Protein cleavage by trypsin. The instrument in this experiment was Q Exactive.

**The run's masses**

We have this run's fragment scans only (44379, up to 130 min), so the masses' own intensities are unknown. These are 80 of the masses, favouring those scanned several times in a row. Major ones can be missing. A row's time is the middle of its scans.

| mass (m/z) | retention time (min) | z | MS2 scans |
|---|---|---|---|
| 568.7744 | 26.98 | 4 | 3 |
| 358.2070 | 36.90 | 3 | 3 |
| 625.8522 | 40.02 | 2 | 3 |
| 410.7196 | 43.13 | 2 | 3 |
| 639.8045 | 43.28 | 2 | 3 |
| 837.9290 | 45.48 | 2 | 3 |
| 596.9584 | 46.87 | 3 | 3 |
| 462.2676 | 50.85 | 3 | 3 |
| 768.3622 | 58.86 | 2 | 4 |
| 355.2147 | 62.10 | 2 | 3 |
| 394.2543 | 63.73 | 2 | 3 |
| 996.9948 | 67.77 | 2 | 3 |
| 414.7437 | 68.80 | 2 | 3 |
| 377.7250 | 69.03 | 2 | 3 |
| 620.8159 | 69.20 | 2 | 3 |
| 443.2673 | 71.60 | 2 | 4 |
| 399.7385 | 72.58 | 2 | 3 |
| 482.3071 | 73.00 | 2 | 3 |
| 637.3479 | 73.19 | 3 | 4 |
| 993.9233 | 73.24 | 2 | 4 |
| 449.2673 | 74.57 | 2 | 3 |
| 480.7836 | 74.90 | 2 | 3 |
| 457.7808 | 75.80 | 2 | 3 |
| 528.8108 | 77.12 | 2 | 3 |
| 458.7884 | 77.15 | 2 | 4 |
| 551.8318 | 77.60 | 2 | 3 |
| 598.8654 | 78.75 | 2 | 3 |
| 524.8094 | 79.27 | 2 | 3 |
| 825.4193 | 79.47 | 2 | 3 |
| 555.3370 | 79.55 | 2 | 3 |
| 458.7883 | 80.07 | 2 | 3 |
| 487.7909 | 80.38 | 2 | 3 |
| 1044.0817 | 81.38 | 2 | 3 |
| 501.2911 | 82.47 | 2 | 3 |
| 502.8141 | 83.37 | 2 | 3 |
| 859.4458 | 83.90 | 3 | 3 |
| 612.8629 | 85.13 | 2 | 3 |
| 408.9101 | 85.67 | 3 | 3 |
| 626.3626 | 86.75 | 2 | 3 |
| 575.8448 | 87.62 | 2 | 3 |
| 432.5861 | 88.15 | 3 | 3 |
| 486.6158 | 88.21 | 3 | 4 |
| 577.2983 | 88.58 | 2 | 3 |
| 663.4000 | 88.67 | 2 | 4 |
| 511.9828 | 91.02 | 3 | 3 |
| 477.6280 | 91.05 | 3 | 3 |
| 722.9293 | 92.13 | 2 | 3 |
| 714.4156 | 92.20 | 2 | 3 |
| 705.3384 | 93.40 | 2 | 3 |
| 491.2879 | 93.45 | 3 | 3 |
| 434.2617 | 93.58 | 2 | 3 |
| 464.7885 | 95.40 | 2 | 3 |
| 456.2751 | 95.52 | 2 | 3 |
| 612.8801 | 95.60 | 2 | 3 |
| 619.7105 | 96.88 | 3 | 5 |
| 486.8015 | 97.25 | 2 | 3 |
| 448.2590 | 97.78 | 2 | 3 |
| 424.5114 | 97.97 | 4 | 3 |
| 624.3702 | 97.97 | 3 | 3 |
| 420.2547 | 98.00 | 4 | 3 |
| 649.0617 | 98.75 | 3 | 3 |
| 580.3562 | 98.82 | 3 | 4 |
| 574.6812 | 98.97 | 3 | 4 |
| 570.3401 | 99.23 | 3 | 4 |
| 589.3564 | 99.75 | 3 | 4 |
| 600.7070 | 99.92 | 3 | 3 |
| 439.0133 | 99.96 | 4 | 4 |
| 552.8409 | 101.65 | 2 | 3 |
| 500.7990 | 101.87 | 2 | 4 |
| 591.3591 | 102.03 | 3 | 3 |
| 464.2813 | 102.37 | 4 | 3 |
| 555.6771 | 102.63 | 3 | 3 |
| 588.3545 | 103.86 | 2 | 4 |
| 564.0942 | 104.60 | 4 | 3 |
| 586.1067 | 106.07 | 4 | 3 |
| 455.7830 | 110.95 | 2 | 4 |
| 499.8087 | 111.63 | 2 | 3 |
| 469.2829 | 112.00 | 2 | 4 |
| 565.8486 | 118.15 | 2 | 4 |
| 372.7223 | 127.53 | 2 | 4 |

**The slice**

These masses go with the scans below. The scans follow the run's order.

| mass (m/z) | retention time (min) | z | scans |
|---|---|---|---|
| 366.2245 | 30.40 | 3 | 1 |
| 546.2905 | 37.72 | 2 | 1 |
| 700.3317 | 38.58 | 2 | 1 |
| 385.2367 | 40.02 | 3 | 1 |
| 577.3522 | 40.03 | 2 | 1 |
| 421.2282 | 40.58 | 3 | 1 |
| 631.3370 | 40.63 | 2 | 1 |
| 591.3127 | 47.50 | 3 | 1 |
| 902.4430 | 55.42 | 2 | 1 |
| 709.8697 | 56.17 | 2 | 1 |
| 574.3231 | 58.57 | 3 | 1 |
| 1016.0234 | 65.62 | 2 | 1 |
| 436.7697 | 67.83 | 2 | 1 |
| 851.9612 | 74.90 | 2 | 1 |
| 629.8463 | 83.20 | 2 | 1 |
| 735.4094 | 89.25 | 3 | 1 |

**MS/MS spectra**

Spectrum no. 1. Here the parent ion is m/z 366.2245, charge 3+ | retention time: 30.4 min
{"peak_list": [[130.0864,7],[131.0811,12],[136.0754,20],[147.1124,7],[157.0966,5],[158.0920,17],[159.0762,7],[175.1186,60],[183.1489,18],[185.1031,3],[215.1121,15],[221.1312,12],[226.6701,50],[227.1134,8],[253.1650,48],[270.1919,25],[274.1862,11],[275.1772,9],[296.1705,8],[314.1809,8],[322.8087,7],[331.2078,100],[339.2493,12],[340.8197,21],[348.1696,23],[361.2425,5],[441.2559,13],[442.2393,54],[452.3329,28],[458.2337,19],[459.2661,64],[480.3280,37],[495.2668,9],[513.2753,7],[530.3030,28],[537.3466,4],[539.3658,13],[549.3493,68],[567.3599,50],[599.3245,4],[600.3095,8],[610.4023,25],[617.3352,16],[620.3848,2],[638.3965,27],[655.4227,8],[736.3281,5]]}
Sequences that fit: {"IRPISAQGVR": "99%"}
Identified fragments: 131.0811: int SA-CO | 157.0966: int GV | 158.0920: y1-NH3 | 159.0762: int SA | 175.1186: y1 | 253.1650: b2-NH3 | 270.1919: b2 | 274.1862: y2 | 275.1772: b5-H2O++ | 314.1809: y3-NH3 | 331.2078: y3 | 339.2493: a3 | 441.2559: y4-H2O | 442.2393: y4-NH3 | 452.3329: a4 | 459.2661: y4 | 480.3280: b4 | 513.2753: y5-NH3 | 530.3030: y5 | 539.3658: a5 | 549.3493: b5-H2O | 567.3599: b5 | 599.3245: y6-H2O | 600.3095: y6-NH3 | 610.4023: a6 | 617.3352: y6 | 620.3848: b6-H2O | 638.3965: b6

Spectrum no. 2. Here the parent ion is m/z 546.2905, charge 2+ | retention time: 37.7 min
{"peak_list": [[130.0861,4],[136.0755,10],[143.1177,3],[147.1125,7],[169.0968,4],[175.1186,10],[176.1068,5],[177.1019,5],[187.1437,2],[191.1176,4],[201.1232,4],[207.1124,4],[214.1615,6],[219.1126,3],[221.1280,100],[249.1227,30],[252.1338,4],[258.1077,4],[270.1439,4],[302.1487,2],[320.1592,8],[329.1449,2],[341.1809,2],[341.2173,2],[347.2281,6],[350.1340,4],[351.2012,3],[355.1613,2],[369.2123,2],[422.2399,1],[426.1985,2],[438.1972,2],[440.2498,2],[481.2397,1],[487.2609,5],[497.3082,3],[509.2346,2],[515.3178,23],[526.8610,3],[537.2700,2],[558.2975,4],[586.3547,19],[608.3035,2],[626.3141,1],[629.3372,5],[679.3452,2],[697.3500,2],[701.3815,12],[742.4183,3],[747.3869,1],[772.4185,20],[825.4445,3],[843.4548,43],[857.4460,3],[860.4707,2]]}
Sequences that fit: {"TFAADAPATVK": "99%"}
Identified fragments: 130.0861: y1-NH3 | 147.1125: y1 | 169.0968: int AP | 191.1176: int FA-CO | 201.1232: int TV | 219.1126: int FA | 221.1280: a2 | 249.1227: b2 | 252.1338: int PAT-H2O | 258.1077: int AAD | 270.1439: int PAT | 302.1487: b3-H2O | 320.1592: b3 | 329.1449: int AADA | 341.1809: int APAT | 347.2281: y3 | 355.1613: int ADAP | 369.2123: int PATV | 497.3082: y5-H2O | 515.3178: y5 | 586.3547: y6 | 701.3815: y7 | 772.4185: y8 | 825.4445: y9-H2O | 843.4548: y9

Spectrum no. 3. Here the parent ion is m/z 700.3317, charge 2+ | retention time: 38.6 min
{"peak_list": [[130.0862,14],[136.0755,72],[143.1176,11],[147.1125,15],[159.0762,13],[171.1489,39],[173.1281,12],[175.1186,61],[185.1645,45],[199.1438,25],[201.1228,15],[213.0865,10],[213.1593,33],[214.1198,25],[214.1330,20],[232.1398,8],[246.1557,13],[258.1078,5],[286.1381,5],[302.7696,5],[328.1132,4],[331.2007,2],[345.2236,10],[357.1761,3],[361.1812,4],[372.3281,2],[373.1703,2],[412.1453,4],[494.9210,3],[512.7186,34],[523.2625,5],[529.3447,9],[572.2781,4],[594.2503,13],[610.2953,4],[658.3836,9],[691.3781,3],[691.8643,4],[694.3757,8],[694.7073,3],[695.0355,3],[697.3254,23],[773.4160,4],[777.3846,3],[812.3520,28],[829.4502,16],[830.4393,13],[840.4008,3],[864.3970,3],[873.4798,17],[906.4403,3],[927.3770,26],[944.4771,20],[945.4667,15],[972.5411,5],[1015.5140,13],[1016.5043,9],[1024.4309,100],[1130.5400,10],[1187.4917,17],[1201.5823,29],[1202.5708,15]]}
Sequences that fit: {"VLYPDDSSYQGR": "99%"}
Identified fragments: 136.0755: imm(Y) | 175.1186: y1 | 185.1645: a2 | 213.0865: int PD | 213.1593: b2 | 232.1398: y2 | 328.1132: int PDD | 512.7186: y9++ | 523.2625: y4 | 594.2503: y10++ | 610.2953: y5 | 697.3254: y6 | 812.3520: y7 | 927.3770: y8 | 1024.4309: y9 | 1187.4917: y10

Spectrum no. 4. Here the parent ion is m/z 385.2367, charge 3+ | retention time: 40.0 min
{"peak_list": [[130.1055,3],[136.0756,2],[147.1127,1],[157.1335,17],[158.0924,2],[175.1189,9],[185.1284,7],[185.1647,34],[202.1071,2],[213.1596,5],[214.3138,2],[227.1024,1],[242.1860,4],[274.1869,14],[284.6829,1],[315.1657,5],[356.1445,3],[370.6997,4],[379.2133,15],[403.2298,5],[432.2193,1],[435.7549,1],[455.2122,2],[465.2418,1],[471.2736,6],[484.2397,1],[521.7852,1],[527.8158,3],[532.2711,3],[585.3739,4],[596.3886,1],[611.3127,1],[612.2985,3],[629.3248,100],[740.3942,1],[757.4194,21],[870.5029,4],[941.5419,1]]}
Sequences that fit: {"VIAIKPEEVR": "99%"}
Identified fragments: 157.1335: int IA-CO | 158.0924: y1-NH3 | 175.1189: y1 | 185.1284: int IA | 185.1647: a2 | 213.1596: b2 | 227.1024: int PE | 242.1860: int IK | 274.1869: y2 | 315.1657: y5++ | 356.1445: int PEE | 370.6997: y6-NH3++ | 379.2133: y6++ | 403.2298: y3 | 435.7549: y7++ | 455.2122: int PEEV | 471.2736: y8++ | 484.2397: int KPEE | 527.8158: y9++ | 532.2711: y4 | 611.3127: y5-H2O | 612.2985: y5-NH3 | 629.3248: y5 | 740.3942: y6-NH3 | 757.4194: y6 | 870.5029: y7 | 941.5419: y8

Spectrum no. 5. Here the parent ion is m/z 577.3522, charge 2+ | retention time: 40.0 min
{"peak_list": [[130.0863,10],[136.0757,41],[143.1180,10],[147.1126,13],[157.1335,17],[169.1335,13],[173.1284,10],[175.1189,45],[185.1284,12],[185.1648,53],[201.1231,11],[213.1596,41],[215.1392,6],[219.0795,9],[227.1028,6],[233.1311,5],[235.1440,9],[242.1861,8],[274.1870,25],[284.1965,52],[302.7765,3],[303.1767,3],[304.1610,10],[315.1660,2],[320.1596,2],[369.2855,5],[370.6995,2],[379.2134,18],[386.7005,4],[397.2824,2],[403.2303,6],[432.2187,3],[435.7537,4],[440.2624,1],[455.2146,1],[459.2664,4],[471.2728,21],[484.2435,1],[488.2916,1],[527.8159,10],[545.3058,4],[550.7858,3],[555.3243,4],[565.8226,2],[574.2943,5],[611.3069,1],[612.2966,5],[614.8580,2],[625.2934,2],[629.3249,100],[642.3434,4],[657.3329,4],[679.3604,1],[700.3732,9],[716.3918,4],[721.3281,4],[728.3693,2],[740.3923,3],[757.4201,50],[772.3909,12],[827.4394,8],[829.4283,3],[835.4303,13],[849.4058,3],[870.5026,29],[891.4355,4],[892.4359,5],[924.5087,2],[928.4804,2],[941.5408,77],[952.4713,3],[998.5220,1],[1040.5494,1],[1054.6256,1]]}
Same neutral mass as scan 4, at another charge and at about the same time. The peaks in common include that scan's y5++, y6, y6++, y7, y7++, y8, y8++ and y9++.
Sequences that fit: {"VIAIKPEEVR": "99%"}
Identified fragments: 157.1335: int IA-CO | 175.1189: y1 | 185.1284: int IA | 185.1648: a2 | 213.1596: b2 | 227.1028: int PE | 242.1861: int IK | 274.1870: y2 | 284.1965: b3 | 315.1660: y5++ | 369.2855: a4 | 370.6995: y6-NH3++ | 379.2134: y6++ | 397.2824: b4 | 403.2303: y3 | 435.7537: y7++ | 455.2146: int PEEV | 471.2728: y8++ | 484.2435: int KPEE | 527.8159: y9++ | 612.2966: y5-NH3 | 629.3249: y5 | 740.3923: y6-NH3 | 757.4201: y6 | 870.5026: y7 | 924.5087: y8-NH3 | 941.5408: y8 | 1054.6256: y9

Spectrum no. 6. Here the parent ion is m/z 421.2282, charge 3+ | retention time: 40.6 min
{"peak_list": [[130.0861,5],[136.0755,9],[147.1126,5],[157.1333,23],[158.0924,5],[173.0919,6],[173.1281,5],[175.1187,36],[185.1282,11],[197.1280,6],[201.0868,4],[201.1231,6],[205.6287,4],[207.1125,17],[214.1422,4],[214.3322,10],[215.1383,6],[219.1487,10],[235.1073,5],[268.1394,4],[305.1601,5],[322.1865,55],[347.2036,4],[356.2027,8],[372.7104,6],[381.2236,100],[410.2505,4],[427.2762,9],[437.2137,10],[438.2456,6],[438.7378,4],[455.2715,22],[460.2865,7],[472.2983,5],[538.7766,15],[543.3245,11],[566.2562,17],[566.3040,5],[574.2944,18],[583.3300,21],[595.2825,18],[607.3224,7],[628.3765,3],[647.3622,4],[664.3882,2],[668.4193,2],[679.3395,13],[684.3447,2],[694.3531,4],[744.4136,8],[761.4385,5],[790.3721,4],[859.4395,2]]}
Sequences that fit: {"QRAVQIEDFR": "99%"}
Identified fragments: 158.0924: y1-NH3 | 175.1187: y1 | 268.1394: b2-NH3 | 305.1601: y2-NH3 | 322.1865: y2 | 356.2027: b3 | 427.2762: a4 | 437.2137: y3 | 438.2456: b4-NH3 | 455.2715: b4 | 566.2562: y4 | 566.3040: b5-NH3 | 583.3300: b5 | 679.3395: y5 | 790.3721: y6-NH3

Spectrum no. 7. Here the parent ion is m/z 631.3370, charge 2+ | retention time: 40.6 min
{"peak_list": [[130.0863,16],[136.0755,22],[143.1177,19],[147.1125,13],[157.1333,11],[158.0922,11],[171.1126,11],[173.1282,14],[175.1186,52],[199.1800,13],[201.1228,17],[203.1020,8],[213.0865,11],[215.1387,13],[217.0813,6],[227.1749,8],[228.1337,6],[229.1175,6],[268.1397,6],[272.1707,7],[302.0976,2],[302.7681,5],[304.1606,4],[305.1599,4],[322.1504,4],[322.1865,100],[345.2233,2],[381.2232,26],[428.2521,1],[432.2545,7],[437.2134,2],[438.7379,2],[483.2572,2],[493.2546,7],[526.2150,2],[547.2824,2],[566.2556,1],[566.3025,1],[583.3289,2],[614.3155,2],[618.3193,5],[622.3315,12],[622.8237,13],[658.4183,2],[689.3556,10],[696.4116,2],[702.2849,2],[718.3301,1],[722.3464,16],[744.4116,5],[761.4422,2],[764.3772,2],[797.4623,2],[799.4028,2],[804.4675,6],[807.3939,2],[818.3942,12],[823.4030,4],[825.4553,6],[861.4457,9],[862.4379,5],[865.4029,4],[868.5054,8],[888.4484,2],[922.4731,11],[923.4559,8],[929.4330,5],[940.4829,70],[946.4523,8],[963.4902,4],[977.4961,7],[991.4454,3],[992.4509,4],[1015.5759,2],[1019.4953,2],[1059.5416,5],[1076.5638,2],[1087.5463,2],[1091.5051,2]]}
The same neutral mass as scan 6, at another charge and at about the same time. Recurring here: scan 6's b5, y1, y2, y3 and y4.
Sequences that fit: {"QRAVQIEDFR": "99%"}
Identified fragments: 143.1177: int AV-CO | 158.0922: y1-NH3 | 171.1126: int AV | 175.1186: y1 | 228.1337: int VQ | 268.1397: b2-NH3 | 305.1599: y2-NH3 | 322.1865: y2 | 437.2134: y3 | 566.2556: y4 | 566.3025: b5-NH3 | 583.3289: b5 | 622.3315: p-H2O++ | 622.8237: p-NH3++ | 696.4116: b6 | 797.4623: a7 | 807.3939: y6 | 825.4553: b7 | 888.4484: y7-H2O | 922.4731: b8-H2O | 923.4559: b8-NH3 | 940.4829: b8 | 977.4961: y8 | 1087.5463: b9

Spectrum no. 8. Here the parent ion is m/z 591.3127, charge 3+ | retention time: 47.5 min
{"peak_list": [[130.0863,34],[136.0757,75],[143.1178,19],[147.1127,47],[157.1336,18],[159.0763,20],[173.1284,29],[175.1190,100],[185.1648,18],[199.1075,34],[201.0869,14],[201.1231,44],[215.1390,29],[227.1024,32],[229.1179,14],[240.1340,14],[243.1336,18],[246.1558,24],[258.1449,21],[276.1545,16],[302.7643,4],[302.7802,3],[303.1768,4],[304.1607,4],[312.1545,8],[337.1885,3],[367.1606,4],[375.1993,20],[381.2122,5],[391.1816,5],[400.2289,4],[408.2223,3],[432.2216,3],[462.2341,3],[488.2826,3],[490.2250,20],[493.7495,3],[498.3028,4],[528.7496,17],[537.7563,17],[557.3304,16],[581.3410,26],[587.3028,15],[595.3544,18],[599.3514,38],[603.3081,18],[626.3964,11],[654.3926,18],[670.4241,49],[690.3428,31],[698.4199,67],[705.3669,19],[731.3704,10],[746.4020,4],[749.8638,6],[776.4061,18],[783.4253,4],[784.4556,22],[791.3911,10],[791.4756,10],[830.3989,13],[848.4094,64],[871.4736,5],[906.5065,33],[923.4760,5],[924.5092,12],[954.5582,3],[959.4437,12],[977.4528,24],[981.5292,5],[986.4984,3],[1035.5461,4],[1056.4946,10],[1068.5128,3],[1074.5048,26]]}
Sequences that fit: {"ERLVTVPEGTSIDEAR": "99%"}
Identified fragments: 173.1284: int VT-CO | 175.1190: y1 | 199.1075: int PE-CO | 201.0869: int EA | 201.1231: int VT | 227.1024: int PE | 229.1179: int ID | 246.1558: y2 | 375.1993: y3 | 490.2250: y4 | 498.3028: b4 | 528.7496: y10-H2O++ | 537.7563: y10++ | 581.3410: b5-H2O | 599.3514: b5 | 603.3081: y5 | 670.4241: a6 | 690.3428: y6 | 698.4199: b6 | 791.3911: y7 | 830.3989: y8-H2O | 848.4094: y8 | 906.5065: b8-H2O | 924.5092: b8 | 959.4437: y9-H2O | 977.4528: y9 | 981.5292: b9 | 1056.4946: y10-H2O | 1074.5048: y10
Another precursor seems to contribute: TGTFAGTFPAGR (2+, m/z 591.80): 159.0763: b2 | 303.1768: y3 | 400.2289: y4 | 705.3669: y7 | 776.4061: y8 | 923.4760: y9

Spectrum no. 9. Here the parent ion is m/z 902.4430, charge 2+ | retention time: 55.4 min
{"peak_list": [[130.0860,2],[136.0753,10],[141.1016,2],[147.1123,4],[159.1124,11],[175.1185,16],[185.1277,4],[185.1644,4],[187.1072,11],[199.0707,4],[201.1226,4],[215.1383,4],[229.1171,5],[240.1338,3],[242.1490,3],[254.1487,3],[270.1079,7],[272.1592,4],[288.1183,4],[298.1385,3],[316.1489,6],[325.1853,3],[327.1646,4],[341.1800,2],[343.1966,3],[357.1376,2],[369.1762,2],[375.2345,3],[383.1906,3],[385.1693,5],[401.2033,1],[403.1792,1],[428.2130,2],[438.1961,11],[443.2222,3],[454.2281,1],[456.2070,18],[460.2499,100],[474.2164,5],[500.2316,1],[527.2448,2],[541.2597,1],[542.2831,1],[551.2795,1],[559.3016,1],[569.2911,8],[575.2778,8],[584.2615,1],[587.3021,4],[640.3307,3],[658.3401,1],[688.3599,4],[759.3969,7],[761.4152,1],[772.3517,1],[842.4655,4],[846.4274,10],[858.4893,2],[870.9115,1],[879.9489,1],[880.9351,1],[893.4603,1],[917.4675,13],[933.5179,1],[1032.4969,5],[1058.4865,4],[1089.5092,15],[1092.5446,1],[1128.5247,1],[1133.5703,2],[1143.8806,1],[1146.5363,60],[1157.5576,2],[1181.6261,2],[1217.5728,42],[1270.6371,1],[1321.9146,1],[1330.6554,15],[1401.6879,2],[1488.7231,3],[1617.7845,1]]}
Sequences that fit: {"SVESALAGGDASALDPSTR": "99%"}
Identified fragments: 159.1124: a2 | 175.1185: y1 | 185.1277: int AL | 187.1072: b2 | 201.1226: int VE-CO | 229.1171: int VE | 242.1490: int LAG | 254.1487: int SAL-H2O | 270.1079: int ESA-H2O | 272.1592: int SAL | 288.1183: int ESA | 298.1385: b3-H2O | 316.1489: b3 | 343.1966: int SALA | 385.1693: b4-H2O | 401.2033: int ESAL | 403.1792: b4 | 443.2222: y4-NH3 | 456.2070: b5-H2O | 460.2499: y4 | 474.2164: b5 | 569.2911: b6-H2O | 575.2778: y5 | 587.3021: b6 | 640.3307: b7-H2O | 658.3401: b7 | 688.3599: y6 | 759.3969: y7 | 846.4274: y8 | 917.4675: y9 | 1032.4969: y10 | 1089.5092: y11 | 1128.5247: y12-H2O | 1146.5363: y12 | 1217.5728: y13 | 1330.6554: y14 | 1401.6879: y15 | 1488.7231: y16

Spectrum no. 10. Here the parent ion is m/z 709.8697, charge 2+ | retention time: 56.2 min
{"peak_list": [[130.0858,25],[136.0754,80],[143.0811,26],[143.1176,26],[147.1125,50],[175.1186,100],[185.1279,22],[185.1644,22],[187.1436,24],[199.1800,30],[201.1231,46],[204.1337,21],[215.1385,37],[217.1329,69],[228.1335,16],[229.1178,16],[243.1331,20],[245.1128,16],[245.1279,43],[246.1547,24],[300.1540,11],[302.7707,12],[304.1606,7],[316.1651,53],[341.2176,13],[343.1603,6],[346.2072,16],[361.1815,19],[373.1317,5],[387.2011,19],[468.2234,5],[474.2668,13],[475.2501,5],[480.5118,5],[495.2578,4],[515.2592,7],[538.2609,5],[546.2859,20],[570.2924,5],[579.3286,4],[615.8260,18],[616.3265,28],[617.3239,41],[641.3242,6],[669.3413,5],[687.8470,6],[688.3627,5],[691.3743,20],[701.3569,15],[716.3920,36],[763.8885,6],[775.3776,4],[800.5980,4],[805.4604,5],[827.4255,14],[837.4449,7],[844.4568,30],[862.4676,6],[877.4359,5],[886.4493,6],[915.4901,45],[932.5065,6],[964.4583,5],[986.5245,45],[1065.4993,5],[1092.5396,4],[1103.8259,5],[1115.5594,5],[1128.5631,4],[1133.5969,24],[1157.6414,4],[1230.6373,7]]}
Sequences that fit: {"STPFAAQVAAEAAGK": "99%"}
Identified fragments: 130.0858: y1-NH3 | 147.1125: y1 | 204.1337: y2 | 316.1651: int PFA | 343.1603: int AAEA | 346.2072: y4 | 387.2011: int PFAA | 475.2501: y5 | 515.2592: int PFAAQ | 546.2859: y6 | 615.8260: y13++ | 617.3239: y7 | 701.3569: p-NH3++ | 716.3920: y8 | 827.4255: y9-NH3 | 844.4568: y9 | 915.4901: y10 | 986.5245: y11 | 1133.5969: y12 | 1230.6373: y13

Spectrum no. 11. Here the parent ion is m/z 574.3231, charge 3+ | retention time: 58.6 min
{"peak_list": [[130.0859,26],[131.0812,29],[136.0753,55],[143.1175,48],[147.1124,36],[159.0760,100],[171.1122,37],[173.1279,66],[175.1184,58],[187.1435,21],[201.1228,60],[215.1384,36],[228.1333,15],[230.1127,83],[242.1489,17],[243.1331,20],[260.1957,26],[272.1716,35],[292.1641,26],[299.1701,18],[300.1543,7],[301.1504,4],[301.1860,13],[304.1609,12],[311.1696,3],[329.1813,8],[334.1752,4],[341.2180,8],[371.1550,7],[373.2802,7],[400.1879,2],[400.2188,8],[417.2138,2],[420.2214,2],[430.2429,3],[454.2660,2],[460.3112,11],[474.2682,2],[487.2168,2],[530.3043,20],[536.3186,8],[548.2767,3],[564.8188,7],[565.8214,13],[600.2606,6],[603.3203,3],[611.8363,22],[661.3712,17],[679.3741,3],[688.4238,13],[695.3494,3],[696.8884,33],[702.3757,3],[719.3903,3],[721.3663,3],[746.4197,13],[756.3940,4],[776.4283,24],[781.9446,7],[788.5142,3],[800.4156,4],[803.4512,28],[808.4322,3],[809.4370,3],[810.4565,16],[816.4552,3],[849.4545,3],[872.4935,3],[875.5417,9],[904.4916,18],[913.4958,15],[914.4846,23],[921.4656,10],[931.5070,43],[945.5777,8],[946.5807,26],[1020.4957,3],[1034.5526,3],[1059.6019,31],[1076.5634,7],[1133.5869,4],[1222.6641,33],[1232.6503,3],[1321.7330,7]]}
Sequences that fit: none found

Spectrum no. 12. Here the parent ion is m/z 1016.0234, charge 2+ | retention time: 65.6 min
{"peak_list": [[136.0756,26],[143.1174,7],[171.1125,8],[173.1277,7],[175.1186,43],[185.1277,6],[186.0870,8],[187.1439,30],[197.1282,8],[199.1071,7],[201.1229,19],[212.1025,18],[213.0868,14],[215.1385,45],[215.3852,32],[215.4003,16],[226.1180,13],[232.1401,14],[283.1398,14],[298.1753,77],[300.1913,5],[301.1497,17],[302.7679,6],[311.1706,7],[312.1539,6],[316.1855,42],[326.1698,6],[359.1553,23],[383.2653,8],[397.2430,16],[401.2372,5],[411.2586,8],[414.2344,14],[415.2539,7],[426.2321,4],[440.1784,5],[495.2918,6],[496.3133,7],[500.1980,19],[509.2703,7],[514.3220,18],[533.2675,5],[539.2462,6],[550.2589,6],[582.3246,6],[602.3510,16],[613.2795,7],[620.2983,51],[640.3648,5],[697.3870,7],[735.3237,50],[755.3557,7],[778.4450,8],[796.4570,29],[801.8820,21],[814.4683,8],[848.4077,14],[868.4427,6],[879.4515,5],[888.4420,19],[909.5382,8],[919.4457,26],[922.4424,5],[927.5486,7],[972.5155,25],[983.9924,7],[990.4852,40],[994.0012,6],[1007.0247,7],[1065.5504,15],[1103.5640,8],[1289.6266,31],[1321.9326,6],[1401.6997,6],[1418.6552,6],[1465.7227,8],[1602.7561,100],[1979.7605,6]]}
Sequences that fit: {"TLTIPSEGEIAAIDSTEAGR": "90%"}
Identified fragments: 175.1186: y1 | 185.1277: int IA | 187.1439: a2 | 197.1282: b2-H2O | 215.1385: b2 | 232.1401: y2 | 298.1753: b3-H2O | 316.1855: b3 | 359.1553: int TEAG | 411.2586: b4-H2O | 500.1980: int PSEGE | 533.2675: y5 | 613.2795: int PSEGEI | 620.2983: y6 | 735.3237: y7 | 801.8820: y16++ | 848.4077: y8 | 919.4457: y9 | 990.4852: y10 | 1103.5640: y11 | 1289.6266: y13 | 1602.7561: y16

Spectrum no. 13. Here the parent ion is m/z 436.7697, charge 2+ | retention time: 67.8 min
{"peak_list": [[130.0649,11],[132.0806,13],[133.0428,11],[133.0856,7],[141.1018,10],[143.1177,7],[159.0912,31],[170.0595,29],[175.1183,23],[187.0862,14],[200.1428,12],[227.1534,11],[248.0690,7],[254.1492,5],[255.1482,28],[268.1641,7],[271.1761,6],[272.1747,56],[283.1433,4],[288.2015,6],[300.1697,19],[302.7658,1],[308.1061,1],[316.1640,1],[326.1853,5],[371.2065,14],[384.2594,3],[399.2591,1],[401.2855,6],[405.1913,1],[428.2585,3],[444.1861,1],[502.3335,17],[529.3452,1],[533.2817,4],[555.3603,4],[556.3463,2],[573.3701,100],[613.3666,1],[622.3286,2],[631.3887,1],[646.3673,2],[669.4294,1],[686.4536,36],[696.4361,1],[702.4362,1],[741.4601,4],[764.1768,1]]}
Sequences that fit: {"WIATLLR": "99%"}
Identified fragments: 159.0912: imm(W) | 175.1183: y1 | 271.1761: y2-NH3 | 272.1747: a2 | 288.2015: y2 | 300.1697: b2 | 371.2065: b3 | 384.2594: y3-NH3 | 399.2591: int IATL | 401.2855: y3 | 428.2585: p-NH3++ | 502.3335: y4 | 555.3603: y5-H2O | 556.3463: y5-NH3 | 573.3701: y5 | 669.4294: y6-NH3 | 686.4536: y6

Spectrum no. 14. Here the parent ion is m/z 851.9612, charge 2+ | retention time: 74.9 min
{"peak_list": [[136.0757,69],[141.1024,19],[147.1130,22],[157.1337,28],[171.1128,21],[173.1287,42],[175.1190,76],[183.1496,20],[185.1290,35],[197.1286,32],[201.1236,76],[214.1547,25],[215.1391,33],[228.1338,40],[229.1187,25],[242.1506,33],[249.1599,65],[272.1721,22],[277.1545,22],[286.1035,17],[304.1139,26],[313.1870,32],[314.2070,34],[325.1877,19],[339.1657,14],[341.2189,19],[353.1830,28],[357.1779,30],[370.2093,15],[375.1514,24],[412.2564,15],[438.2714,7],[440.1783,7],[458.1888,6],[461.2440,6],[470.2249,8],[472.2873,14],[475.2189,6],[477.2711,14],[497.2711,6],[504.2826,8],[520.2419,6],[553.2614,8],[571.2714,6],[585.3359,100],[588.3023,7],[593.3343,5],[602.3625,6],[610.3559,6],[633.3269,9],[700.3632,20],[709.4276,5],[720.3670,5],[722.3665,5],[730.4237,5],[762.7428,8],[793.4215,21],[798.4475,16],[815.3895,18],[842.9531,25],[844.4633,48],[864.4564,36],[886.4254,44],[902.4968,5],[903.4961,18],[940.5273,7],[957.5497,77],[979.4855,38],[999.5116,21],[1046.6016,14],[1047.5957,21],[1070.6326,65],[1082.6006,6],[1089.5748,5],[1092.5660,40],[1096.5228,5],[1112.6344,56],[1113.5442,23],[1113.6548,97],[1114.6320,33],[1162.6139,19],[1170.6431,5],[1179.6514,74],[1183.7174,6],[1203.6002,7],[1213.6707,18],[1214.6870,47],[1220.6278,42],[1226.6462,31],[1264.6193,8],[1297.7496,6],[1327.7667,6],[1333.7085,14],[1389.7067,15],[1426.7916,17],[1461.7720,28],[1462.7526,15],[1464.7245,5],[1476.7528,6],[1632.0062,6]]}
Sequences that fit: {"QIGAIQLDASFSPISR": "99%"}
Identified fragments: 175.1190: y1 | 214.1547: a2 | 242.1506: b2 | 353.1830: b4-NH3 | 370.2093: b4 | 472.2873: y4 | 593.3343: b6-H2O | 793.4215: y7 | 842.9531: p-H2O++ | 864.4564: y8 | 979.4855: y9 | 1092.5660: y10 | 1203.6002: y11-NH3 | 1220.6278: y11 | 1333.7085: y12 | 1461.7720: y14

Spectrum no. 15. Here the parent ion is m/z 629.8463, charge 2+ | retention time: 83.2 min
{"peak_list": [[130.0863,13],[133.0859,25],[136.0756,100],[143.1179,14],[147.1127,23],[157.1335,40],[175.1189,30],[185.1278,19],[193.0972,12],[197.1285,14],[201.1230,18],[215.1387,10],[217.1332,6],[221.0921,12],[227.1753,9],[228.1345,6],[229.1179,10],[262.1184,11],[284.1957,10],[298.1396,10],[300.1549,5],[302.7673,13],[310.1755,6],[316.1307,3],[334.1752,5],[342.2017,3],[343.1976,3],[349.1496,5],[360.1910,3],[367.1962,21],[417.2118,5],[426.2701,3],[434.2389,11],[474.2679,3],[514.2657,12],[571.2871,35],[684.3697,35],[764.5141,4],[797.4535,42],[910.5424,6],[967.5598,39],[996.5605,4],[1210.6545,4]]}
Sequences that fit: {"AGYGLLLGFGYK": "99%"}
Identified fragments: 130.0863: y1-NH3 | 136.0756: imm(Y) | 147.1127: y1 | 193.0972: int GY-CO | 221.0921: int GY | 227.1753: int LL | 262.1184: int GFG | 284.1957: int GLL | 310.1755: y2 | 334.1752: y6-NH3++ | 349.1496: b4 | 367.1962: y3 | 514.2657: y4 | 571.2871: y5 | 684.3697: y6 | 797.4535: y7 | 910.5424: y8 | 967.5598: y9

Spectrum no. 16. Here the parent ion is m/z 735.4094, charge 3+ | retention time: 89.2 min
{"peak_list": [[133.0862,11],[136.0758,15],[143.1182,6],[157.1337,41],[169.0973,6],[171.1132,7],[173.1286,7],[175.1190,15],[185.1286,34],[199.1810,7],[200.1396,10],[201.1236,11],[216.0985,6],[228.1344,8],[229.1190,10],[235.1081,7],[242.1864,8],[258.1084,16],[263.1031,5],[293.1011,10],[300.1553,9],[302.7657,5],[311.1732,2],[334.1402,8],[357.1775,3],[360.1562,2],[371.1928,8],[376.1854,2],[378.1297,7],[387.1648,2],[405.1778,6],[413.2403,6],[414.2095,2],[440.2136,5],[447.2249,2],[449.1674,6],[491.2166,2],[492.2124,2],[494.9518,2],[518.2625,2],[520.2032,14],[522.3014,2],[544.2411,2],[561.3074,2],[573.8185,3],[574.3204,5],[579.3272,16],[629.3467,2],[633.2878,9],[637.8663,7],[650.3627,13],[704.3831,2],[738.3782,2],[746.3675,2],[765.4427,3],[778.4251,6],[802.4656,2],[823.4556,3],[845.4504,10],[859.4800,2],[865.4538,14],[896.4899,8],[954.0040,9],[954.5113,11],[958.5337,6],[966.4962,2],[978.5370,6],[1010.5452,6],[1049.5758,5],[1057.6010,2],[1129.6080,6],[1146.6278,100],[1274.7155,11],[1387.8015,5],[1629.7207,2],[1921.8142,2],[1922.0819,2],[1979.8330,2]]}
Sequences that fit: {"ALIDFDAALKPALSQAGFVTR": "99%"}
Identified fragments: 157.1337: a2 | 169.0973: int PA | 173.1286: int LS-CO | 175.1190: y1 | 185.1286: b2 | 201.1236: int LS | 216.0985: int SQ | 229.1190: int ID | 235.1081: int DF-CO | 242.1864: int LK | 258.1084: int DAA | 263.1031: int DF | 334.1402: int FDA | 371.1928: int DAAL | 376.1854: int IDF | 378.1297: int DFD | 405.1778: int FDAA | 413.2403: b4 | 449.1674: int DFDA | 491.2166: int IDFD | 522.3014: y4 | 561.3074: y5-H2O | 573.8185: y11++ | 579.3272: y5 | 629.3467: y12-NH3++ | 637.8663: y12++ | 650.3627: y6 | 746.3675: b7 | 765.4427: y15++ | 778.4251: y7 | 865.4538: y8 | 896.4899: y17++ | 954.0040: y18++ | 954.5113: y18++ isotope | 978.5370: y9 | 1010.5452: y19++ | 1049.5758: y10 | 1129.6080: y11-NH3 | 1146.6278: y11 | 1274.7155: y12 | 1387.8015: y13

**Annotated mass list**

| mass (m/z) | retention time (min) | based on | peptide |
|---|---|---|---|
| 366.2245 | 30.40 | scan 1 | IRPISAQGVR |
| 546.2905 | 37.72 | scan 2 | TFAADAPATVK |
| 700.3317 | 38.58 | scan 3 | VLYPDDSSYQGR |
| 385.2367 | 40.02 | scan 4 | VIAIKPEEVR |
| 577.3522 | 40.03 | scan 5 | VIAIKPEEVR |
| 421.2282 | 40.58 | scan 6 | QRAVQIEDFR |
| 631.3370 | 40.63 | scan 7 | QRAVQIEDFR |
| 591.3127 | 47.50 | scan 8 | ERLVTVPEGTSIDEAR |
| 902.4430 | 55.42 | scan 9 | SVESALAGGDASALDPSTR |
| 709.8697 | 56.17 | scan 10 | STPFAAQVAAEAAGK |
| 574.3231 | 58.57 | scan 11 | unknown |
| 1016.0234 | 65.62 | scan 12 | TLTIPSEGEIAAIDSTEAGR |
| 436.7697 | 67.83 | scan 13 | WIATLLR |
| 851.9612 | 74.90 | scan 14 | QIGAIQLDASFSPISR |
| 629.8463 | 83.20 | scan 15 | AGYGLLLGFGYK |
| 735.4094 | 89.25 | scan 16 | ALIDFDAALKPALSQAGFVTR |